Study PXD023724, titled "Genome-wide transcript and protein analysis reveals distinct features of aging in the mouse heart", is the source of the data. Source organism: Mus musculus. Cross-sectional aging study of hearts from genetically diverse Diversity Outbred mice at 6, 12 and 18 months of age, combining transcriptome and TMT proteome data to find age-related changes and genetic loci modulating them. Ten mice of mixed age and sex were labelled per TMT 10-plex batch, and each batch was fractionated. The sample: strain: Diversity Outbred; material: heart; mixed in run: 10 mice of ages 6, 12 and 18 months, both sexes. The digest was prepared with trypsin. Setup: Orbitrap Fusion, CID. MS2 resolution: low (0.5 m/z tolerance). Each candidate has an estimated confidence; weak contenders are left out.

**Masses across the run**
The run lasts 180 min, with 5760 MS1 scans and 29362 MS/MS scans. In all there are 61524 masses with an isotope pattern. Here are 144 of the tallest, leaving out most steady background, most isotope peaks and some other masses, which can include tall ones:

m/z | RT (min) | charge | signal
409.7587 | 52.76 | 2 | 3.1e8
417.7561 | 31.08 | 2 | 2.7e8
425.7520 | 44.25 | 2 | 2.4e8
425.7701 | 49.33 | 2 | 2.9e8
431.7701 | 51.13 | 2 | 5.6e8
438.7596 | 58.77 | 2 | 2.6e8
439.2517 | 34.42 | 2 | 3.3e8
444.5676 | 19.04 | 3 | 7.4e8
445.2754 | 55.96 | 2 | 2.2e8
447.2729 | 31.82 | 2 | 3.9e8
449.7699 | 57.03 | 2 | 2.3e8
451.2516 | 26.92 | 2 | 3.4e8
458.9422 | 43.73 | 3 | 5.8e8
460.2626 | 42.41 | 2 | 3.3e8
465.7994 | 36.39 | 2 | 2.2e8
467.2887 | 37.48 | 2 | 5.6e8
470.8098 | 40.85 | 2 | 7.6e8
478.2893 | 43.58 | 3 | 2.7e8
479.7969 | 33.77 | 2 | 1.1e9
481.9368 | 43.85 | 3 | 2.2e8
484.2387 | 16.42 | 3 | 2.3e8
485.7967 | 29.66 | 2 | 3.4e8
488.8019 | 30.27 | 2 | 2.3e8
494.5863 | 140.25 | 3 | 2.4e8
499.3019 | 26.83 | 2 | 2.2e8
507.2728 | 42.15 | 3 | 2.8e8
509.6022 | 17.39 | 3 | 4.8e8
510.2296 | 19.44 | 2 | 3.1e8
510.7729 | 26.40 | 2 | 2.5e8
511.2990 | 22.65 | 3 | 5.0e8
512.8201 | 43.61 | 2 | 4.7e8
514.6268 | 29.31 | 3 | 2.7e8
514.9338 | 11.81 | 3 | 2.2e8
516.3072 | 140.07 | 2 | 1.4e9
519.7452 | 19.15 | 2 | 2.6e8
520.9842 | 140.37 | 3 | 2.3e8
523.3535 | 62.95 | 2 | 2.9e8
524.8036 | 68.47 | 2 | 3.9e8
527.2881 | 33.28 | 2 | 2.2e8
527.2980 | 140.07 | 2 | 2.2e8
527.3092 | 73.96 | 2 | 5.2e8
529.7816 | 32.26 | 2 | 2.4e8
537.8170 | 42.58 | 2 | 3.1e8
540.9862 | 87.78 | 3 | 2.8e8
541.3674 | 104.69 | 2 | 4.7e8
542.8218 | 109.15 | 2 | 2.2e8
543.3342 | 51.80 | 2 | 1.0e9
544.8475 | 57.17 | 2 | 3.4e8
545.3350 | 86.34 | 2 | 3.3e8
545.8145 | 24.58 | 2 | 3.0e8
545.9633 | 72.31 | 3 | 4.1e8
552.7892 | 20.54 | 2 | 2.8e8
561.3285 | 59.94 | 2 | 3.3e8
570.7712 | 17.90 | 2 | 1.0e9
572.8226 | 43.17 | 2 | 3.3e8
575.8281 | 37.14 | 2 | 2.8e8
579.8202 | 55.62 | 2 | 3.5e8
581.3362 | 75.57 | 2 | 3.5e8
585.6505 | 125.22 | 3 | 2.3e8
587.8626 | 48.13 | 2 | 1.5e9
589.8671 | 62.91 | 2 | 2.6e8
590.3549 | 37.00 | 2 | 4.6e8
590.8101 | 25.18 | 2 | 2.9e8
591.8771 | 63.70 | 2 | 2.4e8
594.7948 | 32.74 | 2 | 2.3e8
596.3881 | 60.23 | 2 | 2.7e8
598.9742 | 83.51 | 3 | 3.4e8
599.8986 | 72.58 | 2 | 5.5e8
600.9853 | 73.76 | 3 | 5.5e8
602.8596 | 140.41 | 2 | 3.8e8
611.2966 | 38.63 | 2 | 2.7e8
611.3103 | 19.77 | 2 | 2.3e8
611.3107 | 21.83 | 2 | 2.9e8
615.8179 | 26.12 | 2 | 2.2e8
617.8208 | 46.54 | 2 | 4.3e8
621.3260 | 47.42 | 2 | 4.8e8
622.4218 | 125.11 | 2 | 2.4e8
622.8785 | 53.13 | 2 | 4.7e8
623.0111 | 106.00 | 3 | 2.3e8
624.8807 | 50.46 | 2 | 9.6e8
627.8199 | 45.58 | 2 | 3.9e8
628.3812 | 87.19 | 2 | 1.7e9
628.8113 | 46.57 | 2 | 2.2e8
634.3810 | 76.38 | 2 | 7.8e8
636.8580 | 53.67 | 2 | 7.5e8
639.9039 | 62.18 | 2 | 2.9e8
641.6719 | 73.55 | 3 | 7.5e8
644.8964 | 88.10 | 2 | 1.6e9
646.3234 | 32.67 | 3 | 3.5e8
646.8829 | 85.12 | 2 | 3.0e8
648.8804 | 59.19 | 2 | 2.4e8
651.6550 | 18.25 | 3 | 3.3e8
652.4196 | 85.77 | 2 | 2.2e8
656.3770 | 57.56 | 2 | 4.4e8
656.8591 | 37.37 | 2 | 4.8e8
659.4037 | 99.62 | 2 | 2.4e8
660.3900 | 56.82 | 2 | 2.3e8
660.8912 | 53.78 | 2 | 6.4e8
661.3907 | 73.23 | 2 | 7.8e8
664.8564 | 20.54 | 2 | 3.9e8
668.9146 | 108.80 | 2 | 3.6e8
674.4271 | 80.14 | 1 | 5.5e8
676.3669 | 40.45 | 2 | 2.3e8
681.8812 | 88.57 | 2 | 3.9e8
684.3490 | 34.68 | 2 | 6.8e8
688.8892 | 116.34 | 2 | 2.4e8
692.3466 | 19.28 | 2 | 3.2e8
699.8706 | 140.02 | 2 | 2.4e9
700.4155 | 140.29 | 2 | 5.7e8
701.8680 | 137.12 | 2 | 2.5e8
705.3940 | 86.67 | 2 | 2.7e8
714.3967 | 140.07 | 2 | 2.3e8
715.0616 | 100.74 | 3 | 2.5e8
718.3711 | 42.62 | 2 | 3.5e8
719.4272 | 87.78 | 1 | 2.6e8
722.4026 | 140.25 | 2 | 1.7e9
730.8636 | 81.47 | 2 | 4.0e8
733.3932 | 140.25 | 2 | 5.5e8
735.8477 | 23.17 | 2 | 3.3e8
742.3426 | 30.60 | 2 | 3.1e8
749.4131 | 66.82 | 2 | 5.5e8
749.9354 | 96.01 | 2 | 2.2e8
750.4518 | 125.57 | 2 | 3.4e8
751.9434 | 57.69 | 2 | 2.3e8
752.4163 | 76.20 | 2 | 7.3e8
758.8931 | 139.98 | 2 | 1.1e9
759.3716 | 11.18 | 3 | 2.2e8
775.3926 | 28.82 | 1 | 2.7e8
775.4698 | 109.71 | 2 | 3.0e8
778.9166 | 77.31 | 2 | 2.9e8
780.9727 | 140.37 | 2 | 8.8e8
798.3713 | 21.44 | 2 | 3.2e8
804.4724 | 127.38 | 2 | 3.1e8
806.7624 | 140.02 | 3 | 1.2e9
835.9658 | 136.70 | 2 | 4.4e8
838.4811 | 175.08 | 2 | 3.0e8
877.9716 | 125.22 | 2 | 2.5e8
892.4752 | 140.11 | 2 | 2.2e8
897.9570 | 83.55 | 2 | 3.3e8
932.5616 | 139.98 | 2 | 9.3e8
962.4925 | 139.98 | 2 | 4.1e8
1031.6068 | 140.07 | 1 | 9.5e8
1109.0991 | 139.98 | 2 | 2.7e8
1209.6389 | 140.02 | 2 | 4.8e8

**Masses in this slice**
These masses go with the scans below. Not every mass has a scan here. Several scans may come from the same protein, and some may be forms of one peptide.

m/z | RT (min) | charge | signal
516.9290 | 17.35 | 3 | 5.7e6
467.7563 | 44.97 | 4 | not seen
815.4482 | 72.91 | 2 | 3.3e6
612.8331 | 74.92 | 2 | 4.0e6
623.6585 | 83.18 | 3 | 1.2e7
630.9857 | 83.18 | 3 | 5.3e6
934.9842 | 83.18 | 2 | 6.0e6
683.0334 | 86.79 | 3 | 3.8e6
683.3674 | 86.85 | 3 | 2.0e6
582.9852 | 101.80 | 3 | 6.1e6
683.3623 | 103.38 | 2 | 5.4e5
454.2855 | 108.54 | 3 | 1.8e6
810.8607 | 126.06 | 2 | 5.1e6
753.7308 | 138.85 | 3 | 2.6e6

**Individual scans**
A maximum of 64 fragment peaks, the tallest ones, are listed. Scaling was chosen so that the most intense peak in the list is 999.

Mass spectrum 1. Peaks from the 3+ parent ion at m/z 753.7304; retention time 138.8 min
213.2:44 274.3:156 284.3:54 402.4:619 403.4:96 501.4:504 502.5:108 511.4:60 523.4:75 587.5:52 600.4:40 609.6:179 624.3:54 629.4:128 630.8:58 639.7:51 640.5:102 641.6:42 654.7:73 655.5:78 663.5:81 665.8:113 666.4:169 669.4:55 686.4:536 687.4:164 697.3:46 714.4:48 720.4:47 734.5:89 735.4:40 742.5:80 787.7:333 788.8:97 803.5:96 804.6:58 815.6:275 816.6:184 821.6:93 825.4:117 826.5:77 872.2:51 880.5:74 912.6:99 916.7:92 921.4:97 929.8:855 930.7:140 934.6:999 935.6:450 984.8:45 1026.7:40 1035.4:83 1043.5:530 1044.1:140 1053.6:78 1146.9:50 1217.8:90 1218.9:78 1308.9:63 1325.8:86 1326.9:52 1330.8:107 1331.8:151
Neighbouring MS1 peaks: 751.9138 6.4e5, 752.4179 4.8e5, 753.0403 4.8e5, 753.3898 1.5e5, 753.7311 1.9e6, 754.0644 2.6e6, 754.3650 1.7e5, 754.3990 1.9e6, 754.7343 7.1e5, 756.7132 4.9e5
Identified fragments:
* 274.3 = y2
* 402.4 = y3
* 501.4 = y4
* 629.4 = y5
* 686.4 = y6
* 815.6 = y7
* 1325.8 = y12
* 663.5 = y12^2+
* 587.5 = b3
* 734.5 = b4
* 821.6 = b5
* 934.6 = b6
* 1217.8 = b9
* 609.6 = b9^2+
* 1330.8 = b10
* 665.8 = b10^2+
* 787.7 = b12^2+
* 929.8 = b15^2+
* 1043.5 = b17^2+
* 669.4 = y6-NH3
* 912.6 = y8-NH3
* 803.5 = b5-H2O
* 916.7 = b6-H2O
* 600.4 = b9-H2O^2+
* 984.8 = b16-H2O^2+
* 403.4 = y3 iso1
* 502.5 = y4 iso1
* 687.4 = y6 iso1
* 735.4 = b4 iso1
* 804.6 = b5-H2O iso1
* 816.6 = y7 iso1
* 935.6 = b6 iso1
* 1218.9 = b9 iso1
* 1326.9 = y12 iso1
First choice: [TMT6plex]-VEEFSLPDALNEGQVQVR, 0.99
Source protein: Prostaglandin reductase 2 (Ptgr2, Q8VDQ1)

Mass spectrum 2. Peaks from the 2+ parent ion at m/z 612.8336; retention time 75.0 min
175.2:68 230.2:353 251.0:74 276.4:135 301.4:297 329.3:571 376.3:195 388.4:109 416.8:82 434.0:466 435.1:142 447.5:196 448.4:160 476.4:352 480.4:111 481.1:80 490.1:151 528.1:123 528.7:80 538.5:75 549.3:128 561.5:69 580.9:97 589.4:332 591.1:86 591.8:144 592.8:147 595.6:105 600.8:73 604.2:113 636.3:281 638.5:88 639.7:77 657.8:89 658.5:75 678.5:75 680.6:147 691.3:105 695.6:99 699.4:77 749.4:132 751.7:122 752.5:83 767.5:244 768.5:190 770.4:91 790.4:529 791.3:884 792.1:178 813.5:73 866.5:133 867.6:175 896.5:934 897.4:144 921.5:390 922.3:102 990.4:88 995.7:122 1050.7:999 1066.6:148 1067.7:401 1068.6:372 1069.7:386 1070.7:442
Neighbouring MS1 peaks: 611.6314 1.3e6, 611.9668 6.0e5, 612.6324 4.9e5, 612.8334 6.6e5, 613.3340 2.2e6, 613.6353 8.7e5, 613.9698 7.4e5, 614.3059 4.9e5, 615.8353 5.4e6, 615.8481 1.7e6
Identified fragments:
* 175.2 = y1
* 549.3 = y4
* 636.3 = y5
* 749.4 = y6
* 896.5 = y7
* 329.3 = b1
* 476.4 = b2
* 589.4 = b3
* 790.4 = b5
* 921.5 = b6
* 1050.7 = b7
* 658.5 = b4-H2O
* 301.4 = a1
* 561.5 = a3
* 897.4 = y7 iso1
First choice: [TMT6plex]-VFLSNMER, 0.99
Source protein: Inositol monophosphatase 2 (Impa2, Q91UZ5)

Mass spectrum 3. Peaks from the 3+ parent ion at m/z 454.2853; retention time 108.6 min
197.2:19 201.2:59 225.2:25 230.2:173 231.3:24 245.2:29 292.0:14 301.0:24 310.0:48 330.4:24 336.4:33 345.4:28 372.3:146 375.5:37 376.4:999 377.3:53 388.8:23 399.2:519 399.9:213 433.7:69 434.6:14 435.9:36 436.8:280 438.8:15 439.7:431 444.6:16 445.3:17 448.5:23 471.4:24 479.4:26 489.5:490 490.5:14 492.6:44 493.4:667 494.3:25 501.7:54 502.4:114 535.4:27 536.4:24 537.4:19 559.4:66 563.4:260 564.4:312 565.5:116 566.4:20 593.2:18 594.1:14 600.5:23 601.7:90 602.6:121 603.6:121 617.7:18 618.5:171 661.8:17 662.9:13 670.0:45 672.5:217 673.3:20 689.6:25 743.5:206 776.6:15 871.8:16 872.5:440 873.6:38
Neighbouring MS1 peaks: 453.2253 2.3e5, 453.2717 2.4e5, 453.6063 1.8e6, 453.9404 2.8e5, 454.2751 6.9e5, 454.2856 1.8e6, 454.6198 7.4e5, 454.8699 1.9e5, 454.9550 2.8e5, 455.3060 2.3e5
Identified fragments:
* 376.4 = y1
* 489.5 = y2
* 245.2 = y2^2+
* 618.5 = y3
* 310.0 = y3^2+
* 689.6 = y4
* 345.4 = y4^2+
* 559.4 = b3
* 672.5 = b4
* 743.5 = b5
* 372.3 = b5^2+
* 872.5 = b6
* 436.8 = b6^2+
* 493.4 = b7^2+
* 600.5 = y3-H2O
* 377.3 = y1 iso1
* 490.5 = y2 iso1
* 673.3 = b4 iso1
* 873.6 = b6 iso1
First choice: [TMT6plex]-LSEIAELK[TMT6plex], 0.99
Source protein: Spectrin alpha chain, erythrocytic 1 (Spta1, P08032)

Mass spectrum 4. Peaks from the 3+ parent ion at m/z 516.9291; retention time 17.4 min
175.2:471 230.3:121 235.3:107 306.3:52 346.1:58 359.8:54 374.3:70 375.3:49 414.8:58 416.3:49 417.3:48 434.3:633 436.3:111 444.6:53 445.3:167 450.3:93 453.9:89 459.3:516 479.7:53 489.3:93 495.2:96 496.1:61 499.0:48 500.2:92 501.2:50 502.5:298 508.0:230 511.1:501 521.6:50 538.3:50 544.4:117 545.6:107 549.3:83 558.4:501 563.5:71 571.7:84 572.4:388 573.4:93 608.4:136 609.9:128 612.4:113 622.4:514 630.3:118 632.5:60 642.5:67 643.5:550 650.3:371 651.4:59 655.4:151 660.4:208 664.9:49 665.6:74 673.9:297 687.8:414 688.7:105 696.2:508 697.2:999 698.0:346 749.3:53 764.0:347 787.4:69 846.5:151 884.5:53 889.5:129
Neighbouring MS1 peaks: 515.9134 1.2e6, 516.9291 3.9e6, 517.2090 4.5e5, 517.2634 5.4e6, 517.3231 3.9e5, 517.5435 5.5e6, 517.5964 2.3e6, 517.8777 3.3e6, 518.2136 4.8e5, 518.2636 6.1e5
Identified fragments: nothing assigned
First choice: no peptide assigned

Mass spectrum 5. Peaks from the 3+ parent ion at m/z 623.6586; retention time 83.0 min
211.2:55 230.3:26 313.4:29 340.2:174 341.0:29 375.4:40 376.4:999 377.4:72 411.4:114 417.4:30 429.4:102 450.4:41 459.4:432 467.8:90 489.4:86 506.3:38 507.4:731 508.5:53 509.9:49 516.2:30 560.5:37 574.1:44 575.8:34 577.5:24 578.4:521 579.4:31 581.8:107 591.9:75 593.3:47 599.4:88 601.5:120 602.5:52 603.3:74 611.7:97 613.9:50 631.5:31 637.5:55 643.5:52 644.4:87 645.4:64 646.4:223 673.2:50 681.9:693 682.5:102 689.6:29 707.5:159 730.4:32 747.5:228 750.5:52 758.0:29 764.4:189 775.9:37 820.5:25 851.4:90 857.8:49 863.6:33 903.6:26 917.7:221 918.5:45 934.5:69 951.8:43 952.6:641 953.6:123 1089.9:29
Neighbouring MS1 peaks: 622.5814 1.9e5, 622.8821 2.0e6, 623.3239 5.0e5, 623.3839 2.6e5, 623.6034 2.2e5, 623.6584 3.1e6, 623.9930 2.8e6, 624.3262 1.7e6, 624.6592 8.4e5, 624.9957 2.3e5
Identified fragments:
* 376.4 = y1
* 507.4 = y2
* 578.4 = y3
* 707.5 = y4
* 820.5 = y5
* 917.7 = y6
* 459.4 = y6^2+
* 509.9 = y7^2+
* 601.5 = b4
* 764.4 = b5
* 851.4 = b6
* 952.6 = b7
* 581.8 = b9^2+
* 646.4 = b10^2+
* 681.9 = b11^2+
* 747.5 = b12^2+
* 489.4 = y2-H2O
* 429.4 = b2-H2O
* 934.5 = b7-H2O
* 467.8 = b7-H2O^2+
* 377.4 = y1 iso1
* 508.5 = y2 iso1
* 579.4 = y3 iso1
* 602.5 = b4 iso1
* 918.5 = y6 iso1
* 953.6 = b7 iso1
First choice: [TMT6plex]-C[Carbamidomethyl]GPGYSTPLEAMK[TMT6plex], 0.99
Source protein: Methanethiol oxidase (Selenbp1, P17563)

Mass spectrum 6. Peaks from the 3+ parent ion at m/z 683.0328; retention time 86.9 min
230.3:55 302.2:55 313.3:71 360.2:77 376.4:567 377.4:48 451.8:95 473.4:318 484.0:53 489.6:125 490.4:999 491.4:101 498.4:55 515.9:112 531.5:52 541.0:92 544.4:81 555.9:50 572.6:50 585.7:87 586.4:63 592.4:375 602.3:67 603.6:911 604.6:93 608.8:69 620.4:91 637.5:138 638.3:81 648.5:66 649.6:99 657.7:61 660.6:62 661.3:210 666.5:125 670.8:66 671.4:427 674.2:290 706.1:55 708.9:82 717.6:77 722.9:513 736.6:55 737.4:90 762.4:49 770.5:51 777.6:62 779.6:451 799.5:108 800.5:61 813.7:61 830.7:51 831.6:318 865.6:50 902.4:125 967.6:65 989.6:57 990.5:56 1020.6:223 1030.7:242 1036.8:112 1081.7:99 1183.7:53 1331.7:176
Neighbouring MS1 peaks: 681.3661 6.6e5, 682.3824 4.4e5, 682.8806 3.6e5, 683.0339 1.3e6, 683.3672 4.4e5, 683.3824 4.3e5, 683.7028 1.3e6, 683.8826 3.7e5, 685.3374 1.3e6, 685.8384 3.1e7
Identified fragments:
* 376.4 = y1
* 490.4 = y2
* 603.6 = y3
* 302.2 = y3^2+
* 831.6 = y5
* 671.4 = b4
* 902.4 = b6
* 451.8 = b6^2+
* 1030.7 = b7
* 515.9 = b7^2+
* 1331.7 = b10
* 666.5 = b10^2+
* 722.9 = b11^2+
* 779.6 = b12^2+
* 473.4 = y2-NH3
* 586.4 = y3-NH3
* 770.5 = b12-H2O^2+
* 544.4 = a3 or b8^2+
* 377.4 = y1 iso1
* 491.4 = y2 iso1
* 604.6 = y3 iso1
First choice: [TMT6plex]-VQDVC[Carbamidomethyl]AQGEDILNK[TMT6plex], 0.99
Source protein: Spectrin alpha chain, erythrocytic 1 (Spta1, P08032)

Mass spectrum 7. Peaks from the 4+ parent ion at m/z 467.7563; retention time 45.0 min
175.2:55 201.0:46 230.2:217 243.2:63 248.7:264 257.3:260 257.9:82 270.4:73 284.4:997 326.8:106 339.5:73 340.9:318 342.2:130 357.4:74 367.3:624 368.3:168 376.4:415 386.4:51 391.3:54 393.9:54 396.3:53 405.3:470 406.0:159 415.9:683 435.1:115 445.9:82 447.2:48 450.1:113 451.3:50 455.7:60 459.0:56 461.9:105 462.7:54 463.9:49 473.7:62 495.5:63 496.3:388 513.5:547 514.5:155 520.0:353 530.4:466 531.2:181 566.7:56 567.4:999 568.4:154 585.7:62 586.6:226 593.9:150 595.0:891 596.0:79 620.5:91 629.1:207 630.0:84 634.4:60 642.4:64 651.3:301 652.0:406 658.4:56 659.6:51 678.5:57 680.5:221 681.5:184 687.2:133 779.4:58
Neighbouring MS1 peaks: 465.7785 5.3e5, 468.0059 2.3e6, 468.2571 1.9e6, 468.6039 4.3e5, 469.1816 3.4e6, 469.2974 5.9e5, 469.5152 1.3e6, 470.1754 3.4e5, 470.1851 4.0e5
Identified fragments:
* 376.4 = y1
* 513.5 = y2
* 257.3 = y2^2+
* 342.2 = y4^2+
* 415.9 = y5^2+
* 530.4 = y7^2+
* 595.0 = y8^2+
* 651.3 = y9^2+
* 687.2 = y10^2+
* 367.3 = b1
* 496.3 = b2
* 248.7 = b2^2+
* 567.4 = b3
* 284.4 = b3^2+
* 680.5 = b4
* 340.9 = b4^2+
* 405.3 = b5^2+
* 520.0 = b7^2+
* 629.1 = b9^2+
* 368.3 = b1 iso1
* 514.5 = y2 iso1
* 568.4 = b3 iso1
First choice: [TMT6plex]-HEALENDFAVHK[TMT6plex], 0.99
Source protein: Spectrin alpha chain, erythrocytic 1 (Spta1, P08032)

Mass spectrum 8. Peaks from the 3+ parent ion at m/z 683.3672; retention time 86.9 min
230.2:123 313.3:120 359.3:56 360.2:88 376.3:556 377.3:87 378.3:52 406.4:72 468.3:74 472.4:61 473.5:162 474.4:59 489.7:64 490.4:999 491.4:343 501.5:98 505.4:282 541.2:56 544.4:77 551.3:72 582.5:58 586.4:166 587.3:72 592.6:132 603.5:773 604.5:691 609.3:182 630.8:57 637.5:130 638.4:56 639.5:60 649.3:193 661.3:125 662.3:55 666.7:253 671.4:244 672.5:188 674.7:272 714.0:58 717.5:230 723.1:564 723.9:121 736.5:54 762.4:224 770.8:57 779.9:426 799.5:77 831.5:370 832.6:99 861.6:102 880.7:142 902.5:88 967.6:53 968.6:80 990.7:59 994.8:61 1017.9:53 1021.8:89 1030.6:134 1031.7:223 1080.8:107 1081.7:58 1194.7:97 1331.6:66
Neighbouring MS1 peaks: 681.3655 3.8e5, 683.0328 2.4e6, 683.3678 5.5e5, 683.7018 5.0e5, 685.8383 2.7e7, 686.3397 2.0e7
Identified fragments:
* 376.3 = y1
* 490.4 = y2
* 603.5 = y3
* 831.5 = y5
* 671.4 = b4
* 902.5 = b6
* 1030.6 = b7
* 1331.6 = b10
* 666.7 = b10^2+
* 723.1 = b11^2+
* 779.9 = b12^2+
* 472.4 = y2-H2O
* 586.4 = y3-NH3
* 714.0 = b11-H2O^2+
* 609.3 = y9^2+ or b9^2+
* 377.3 = y1 iso1
* 491.4 = y2 iso1
* 587.3 = y3-NH3 iso1
* 832.6 = y5 iso1
First choice: [TMT6plex]-VQDVC[Carbamidomethyl]AQGEDILNK[TMT6plex] with an M+1 precursor, 0.98
Source protein: Spectrin alpha chain, erythrocytic 1 (Spta1, P08032)

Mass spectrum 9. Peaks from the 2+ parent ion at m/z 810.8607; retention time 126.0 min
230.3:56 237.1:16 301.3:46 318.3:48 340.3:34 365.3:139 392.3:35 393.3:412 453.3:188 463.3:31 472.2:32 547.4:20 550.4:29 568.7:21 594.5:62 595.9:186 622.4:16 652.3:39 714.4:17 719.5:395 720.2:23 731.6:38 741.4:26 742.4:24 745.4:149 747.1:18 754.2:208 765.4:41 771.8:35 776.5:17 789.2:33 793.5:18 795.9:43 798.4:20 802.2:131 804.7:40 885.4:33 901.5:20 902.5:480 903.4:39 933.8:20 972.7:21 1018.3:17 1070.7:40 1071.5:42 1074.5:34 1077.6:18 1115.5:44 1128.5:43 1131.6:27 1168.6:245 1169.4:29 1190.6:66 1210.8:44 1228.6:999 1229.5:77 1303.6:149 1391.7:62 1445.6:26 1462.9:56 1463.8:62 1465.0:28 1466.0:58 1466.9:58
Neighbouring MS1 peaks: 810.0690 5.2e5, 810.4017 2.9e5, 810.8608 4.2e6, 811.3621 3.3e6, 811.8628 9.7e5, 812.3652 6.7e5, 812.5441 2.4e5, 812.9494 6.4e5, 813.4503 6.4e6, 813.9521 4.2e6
Identified fragments:
* 318.3 = y2
* 902.5 = y7
* 1074.5 = y9
* 1131.6 = y10
* 1228.6 = y11
* 393.3 = b1
* 547.4 = b3
* 719.5 = b5
* 1190.6 = b9
* 1303.6 = b10
* 301.3 = y2-NH3
* 550.4 = y4-H2O
* 365.3 = a1
* 802.2 = parent-H2O^2+
* 903.4 = y7 iso1
* 1229.5 = y11 iso1
First choice: [TMT6plex]-YPGGDC[Carbamidomethyl]SSDIWI with a sodium ion in place of a proton (+21.982 Da); the site is not settled, 0.90
Source protein: Methanethiol oxidase (Selenbp1, P17563) (or a close relative)

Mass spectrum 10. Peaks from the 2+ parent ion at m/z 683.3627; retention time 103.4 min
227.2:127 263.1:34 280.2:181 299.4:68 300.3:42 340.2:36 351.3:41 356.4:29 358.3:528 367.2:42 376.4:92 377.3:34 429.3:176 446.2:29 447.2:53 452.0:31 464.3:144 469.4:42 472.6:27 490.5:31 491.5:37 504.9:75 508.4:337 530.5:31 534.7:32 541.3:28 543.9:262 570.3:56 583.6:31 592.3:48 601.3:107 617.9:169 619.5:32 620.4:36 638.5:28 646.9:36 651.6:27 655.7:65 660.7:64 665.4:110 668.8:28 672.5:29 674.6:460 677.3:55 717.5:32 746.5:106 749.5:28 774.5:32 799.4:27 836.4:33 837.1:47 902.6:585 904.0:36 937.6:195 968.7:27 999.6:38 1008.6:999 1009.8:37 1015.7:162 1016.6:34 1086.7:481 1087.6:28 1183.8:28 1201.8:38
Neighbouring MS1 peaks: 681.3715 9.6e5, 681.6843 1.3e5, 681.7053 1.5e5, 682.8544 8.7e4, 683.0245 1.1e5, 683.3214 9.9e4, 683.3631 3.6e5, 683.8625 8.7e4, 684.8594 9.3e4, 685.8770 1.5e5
Identified fragments:
* 280.2 = y2
* 351.3 = y3
* 464.3 = y4
* 620.4 = y6
* 749.5 = y7
* 937.6 = y9
* 1008.6 = y10
* 358.3 = b2
* 429.3 = b3
* 530.5 = b4
* 746.5 = b6
* 902.6 = b8
* 1015.7 = b9
* 1086.7 = b10
* 263.1 = y2-NH3
* 446.2 = y4-H2O
* 447.2 = y4-NH3
* 1183.8 = b11-NH3
* 674.6 = parent-H2O^2+
* 1009.8 = y10 iso1
* 1016.6 = b9 iso1
* 1087.6 = b10 iso1
First choice: [TMT6plex]-AGATSEGVLANF, 0.99
Source protein: Cytoplasmic dynein 1 light intermediate chain 1 (Dync1li1, Q8R1Q8)

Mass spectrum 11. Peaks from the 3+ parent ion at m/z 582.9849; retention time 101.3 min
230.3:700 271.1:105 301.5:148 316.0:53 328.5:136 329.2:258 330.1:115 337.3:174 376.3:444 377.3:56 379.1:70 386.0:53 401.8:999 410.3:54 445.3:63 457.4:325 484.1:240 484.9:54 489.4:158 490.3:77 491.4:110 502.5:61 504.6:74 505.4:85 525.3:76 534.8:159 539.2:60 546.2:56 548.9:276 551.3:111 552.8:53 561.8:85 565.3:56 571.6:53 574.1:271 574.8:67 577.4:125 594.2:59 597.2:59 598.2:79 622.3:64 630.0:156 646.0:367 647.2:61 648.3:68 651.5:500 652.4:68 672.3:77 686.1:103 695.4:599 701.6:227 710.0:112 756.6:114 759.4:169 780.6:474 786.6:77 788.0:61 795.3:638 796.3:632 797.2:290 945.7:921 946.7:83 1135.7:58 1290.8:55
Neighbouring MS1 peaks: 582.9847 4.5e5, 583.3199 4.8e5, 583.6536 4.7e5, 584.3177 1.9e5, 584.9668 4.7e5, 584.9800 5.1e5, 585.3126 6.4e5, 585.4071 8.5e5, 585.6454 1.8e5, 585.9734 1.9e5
Identified fragments:
* 376.3 = y1
* 504.6 = y2
* 651.5 = y3
* 780.6 = y4
* 1290.8 = y8
* 646.0 = y8^2+
* 710.0 = y9^2+
* 329.2 = b1
* 457.4 = b2
* 548.9 = b7^2+
* 577.4 = parent-H2O^3+
* 377.3 = y1 iso1
* 652.4 = y3 iso1
First choice: [TMT6plex]-VQPYLDEFQK[TMT6plex] with a sodium ion in place of a proton (+21.982 Da); the site is not settled, 0.90
Source protein: Apolipoprotein A-I (Apoa1, Q00623)

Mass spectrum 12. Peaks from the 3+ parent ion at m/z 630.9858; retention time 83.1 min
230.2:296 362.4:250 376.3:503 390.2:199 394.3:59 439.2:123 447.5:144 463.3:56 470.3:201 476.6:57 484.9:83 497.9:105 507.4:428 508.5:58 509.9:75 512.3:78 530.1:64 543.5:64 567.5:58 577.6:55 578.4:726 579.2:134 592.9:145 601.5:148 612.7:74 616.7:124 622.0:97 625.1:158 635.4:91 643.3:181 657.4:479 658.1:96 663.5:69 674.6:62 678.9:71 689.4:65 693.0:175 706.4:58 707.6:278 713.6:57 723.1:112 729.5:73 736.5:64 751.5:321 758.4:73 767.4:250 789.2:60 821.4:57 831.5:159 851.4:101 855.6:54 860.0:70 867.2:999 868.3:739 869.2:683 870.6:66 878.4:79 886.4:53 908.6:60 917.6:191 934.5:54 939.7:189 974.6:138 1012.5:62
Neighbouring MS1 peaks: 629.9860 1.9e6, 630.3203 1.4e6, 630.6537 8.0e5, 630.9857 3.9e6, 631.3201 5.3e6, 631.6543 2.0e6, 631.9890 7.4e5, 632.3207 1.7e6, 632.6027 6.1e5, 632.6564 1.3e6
Relative to scan 5, this peptide measures about 21.98 Da heavier. Shared peaks include scan 5's b4, b6, y1, y2 and y3. Moved by the same mass, divided by the ion's charge: that scan's b10^2+ to 657.4, b11^2+ to 693.0, b12^2+ to 758.4, y4 to 729.5, y6^2+ to 470.3.
Identified fragments:
* 376.3 = y1
* 507.4 = y2
* 578.4 = y3
* 729.5 = y4
* 470.3 = y6^2+
* 674.6 = y10^2+
* 723.1 = y11^2+
* 751.5 = y12^2+
* 390.2 = b1
* 601.5 = b4
* 851.4 = b6
* 657.4 = b10^2+
* 693.0 = b11^2+
* 758.4 = b12^2+
* 934.5 = b7-H2O
* 625.1 = parent-H2O^3+
* 508.5 = y2 iso1
* 579.2 = y3 iso1
First choice: [TMT6plex]-C[Carbamidomethyl]GPGYSTPLEAMK[TMT6plex] + a sodium ion in place of a proton (+21.982 Da) (site open), 0.90
Source protein: Methanethiol oxidase (Selenbp1, P17563)

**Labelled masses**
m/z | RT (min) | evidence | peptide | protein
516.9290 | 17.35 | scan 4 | unlabelled | -
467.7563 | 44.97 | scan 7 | [TMT6plex]-HEALENDFAVHK[TMT6plex] | Spta1
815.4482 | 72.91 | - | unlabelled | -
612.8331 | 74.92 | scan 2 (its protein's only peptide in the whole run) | [TMT6plex]-VFLSNMER | Impa2 (rests on one peptide)
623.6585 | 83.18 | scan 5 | [TMT6plex]-C[Carbamidomethyl]GPGYSTPLEAMK[TMT6plex] | Selenbp1
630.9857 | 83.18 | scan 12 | [TMT6plex]-C[Carbamidomethyl]GPGYSTPLEAMK[TMT6plex], carrying a sodium ion in place of a proton (+21.982 Da) at an undetermined site | Selenbp1
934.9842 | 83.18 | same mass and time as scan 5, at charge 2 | [TMT6plex]-C[Carbamidomethyl]GPGYSTPLEAMK[TMT6plex] | Selenbp1
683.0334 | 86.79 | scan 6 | [TMT6plex]-VQDVC[Carbamidomethyl]AQGEDILNK[TMT6plex] | Spta1
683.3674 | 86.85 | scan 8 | [TMT6plex]-VQDVC[Carbamidomethyl]AQGEDILNK[TMT6plex] with an M+1 precursor | Spta1
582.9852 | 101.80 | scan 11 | [TMT6plex]-VQPYLDEFQK[TMT6plex] with a sodium ion in place of a proton (+21.982 Da); the site is not settled | Apoa1
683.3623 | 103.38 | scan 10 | [TMT6plex]-AGATSEGVLANF | Dync1li1
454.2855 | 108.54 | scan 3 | [TMT6plex]-LSEIAELK[TMT6plex] | Spta1
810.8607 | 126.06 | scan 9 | [TMT6plex]-YPGGDC[Carbamidomethyl]SSDIWI + a sodium ion in place of a proton (+21.982 Da) (site open) | Selenbp1 (or a close relative)
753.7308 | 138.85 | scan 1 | [TMT6plex]-VEEFSLPDALNEGQVQVR | Ptgr2

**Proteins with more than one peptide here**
- Scans 3, 6, 7 and 8: 3 peptides of Spectrin alpha chain, erythrocytic 1 (Spta1, P08032). These scans cover residues 1859-1870, 1873-1886 and 1981-1988 of its 2415 residues.
- Scans 5, 9 and 12: 2 peptides of Methanethiol oxidase (Selenbp1, P17563). These scans cover residues 8-20 and 461-472 of its 472 residues. 1 of the peptides could also come from a close relative.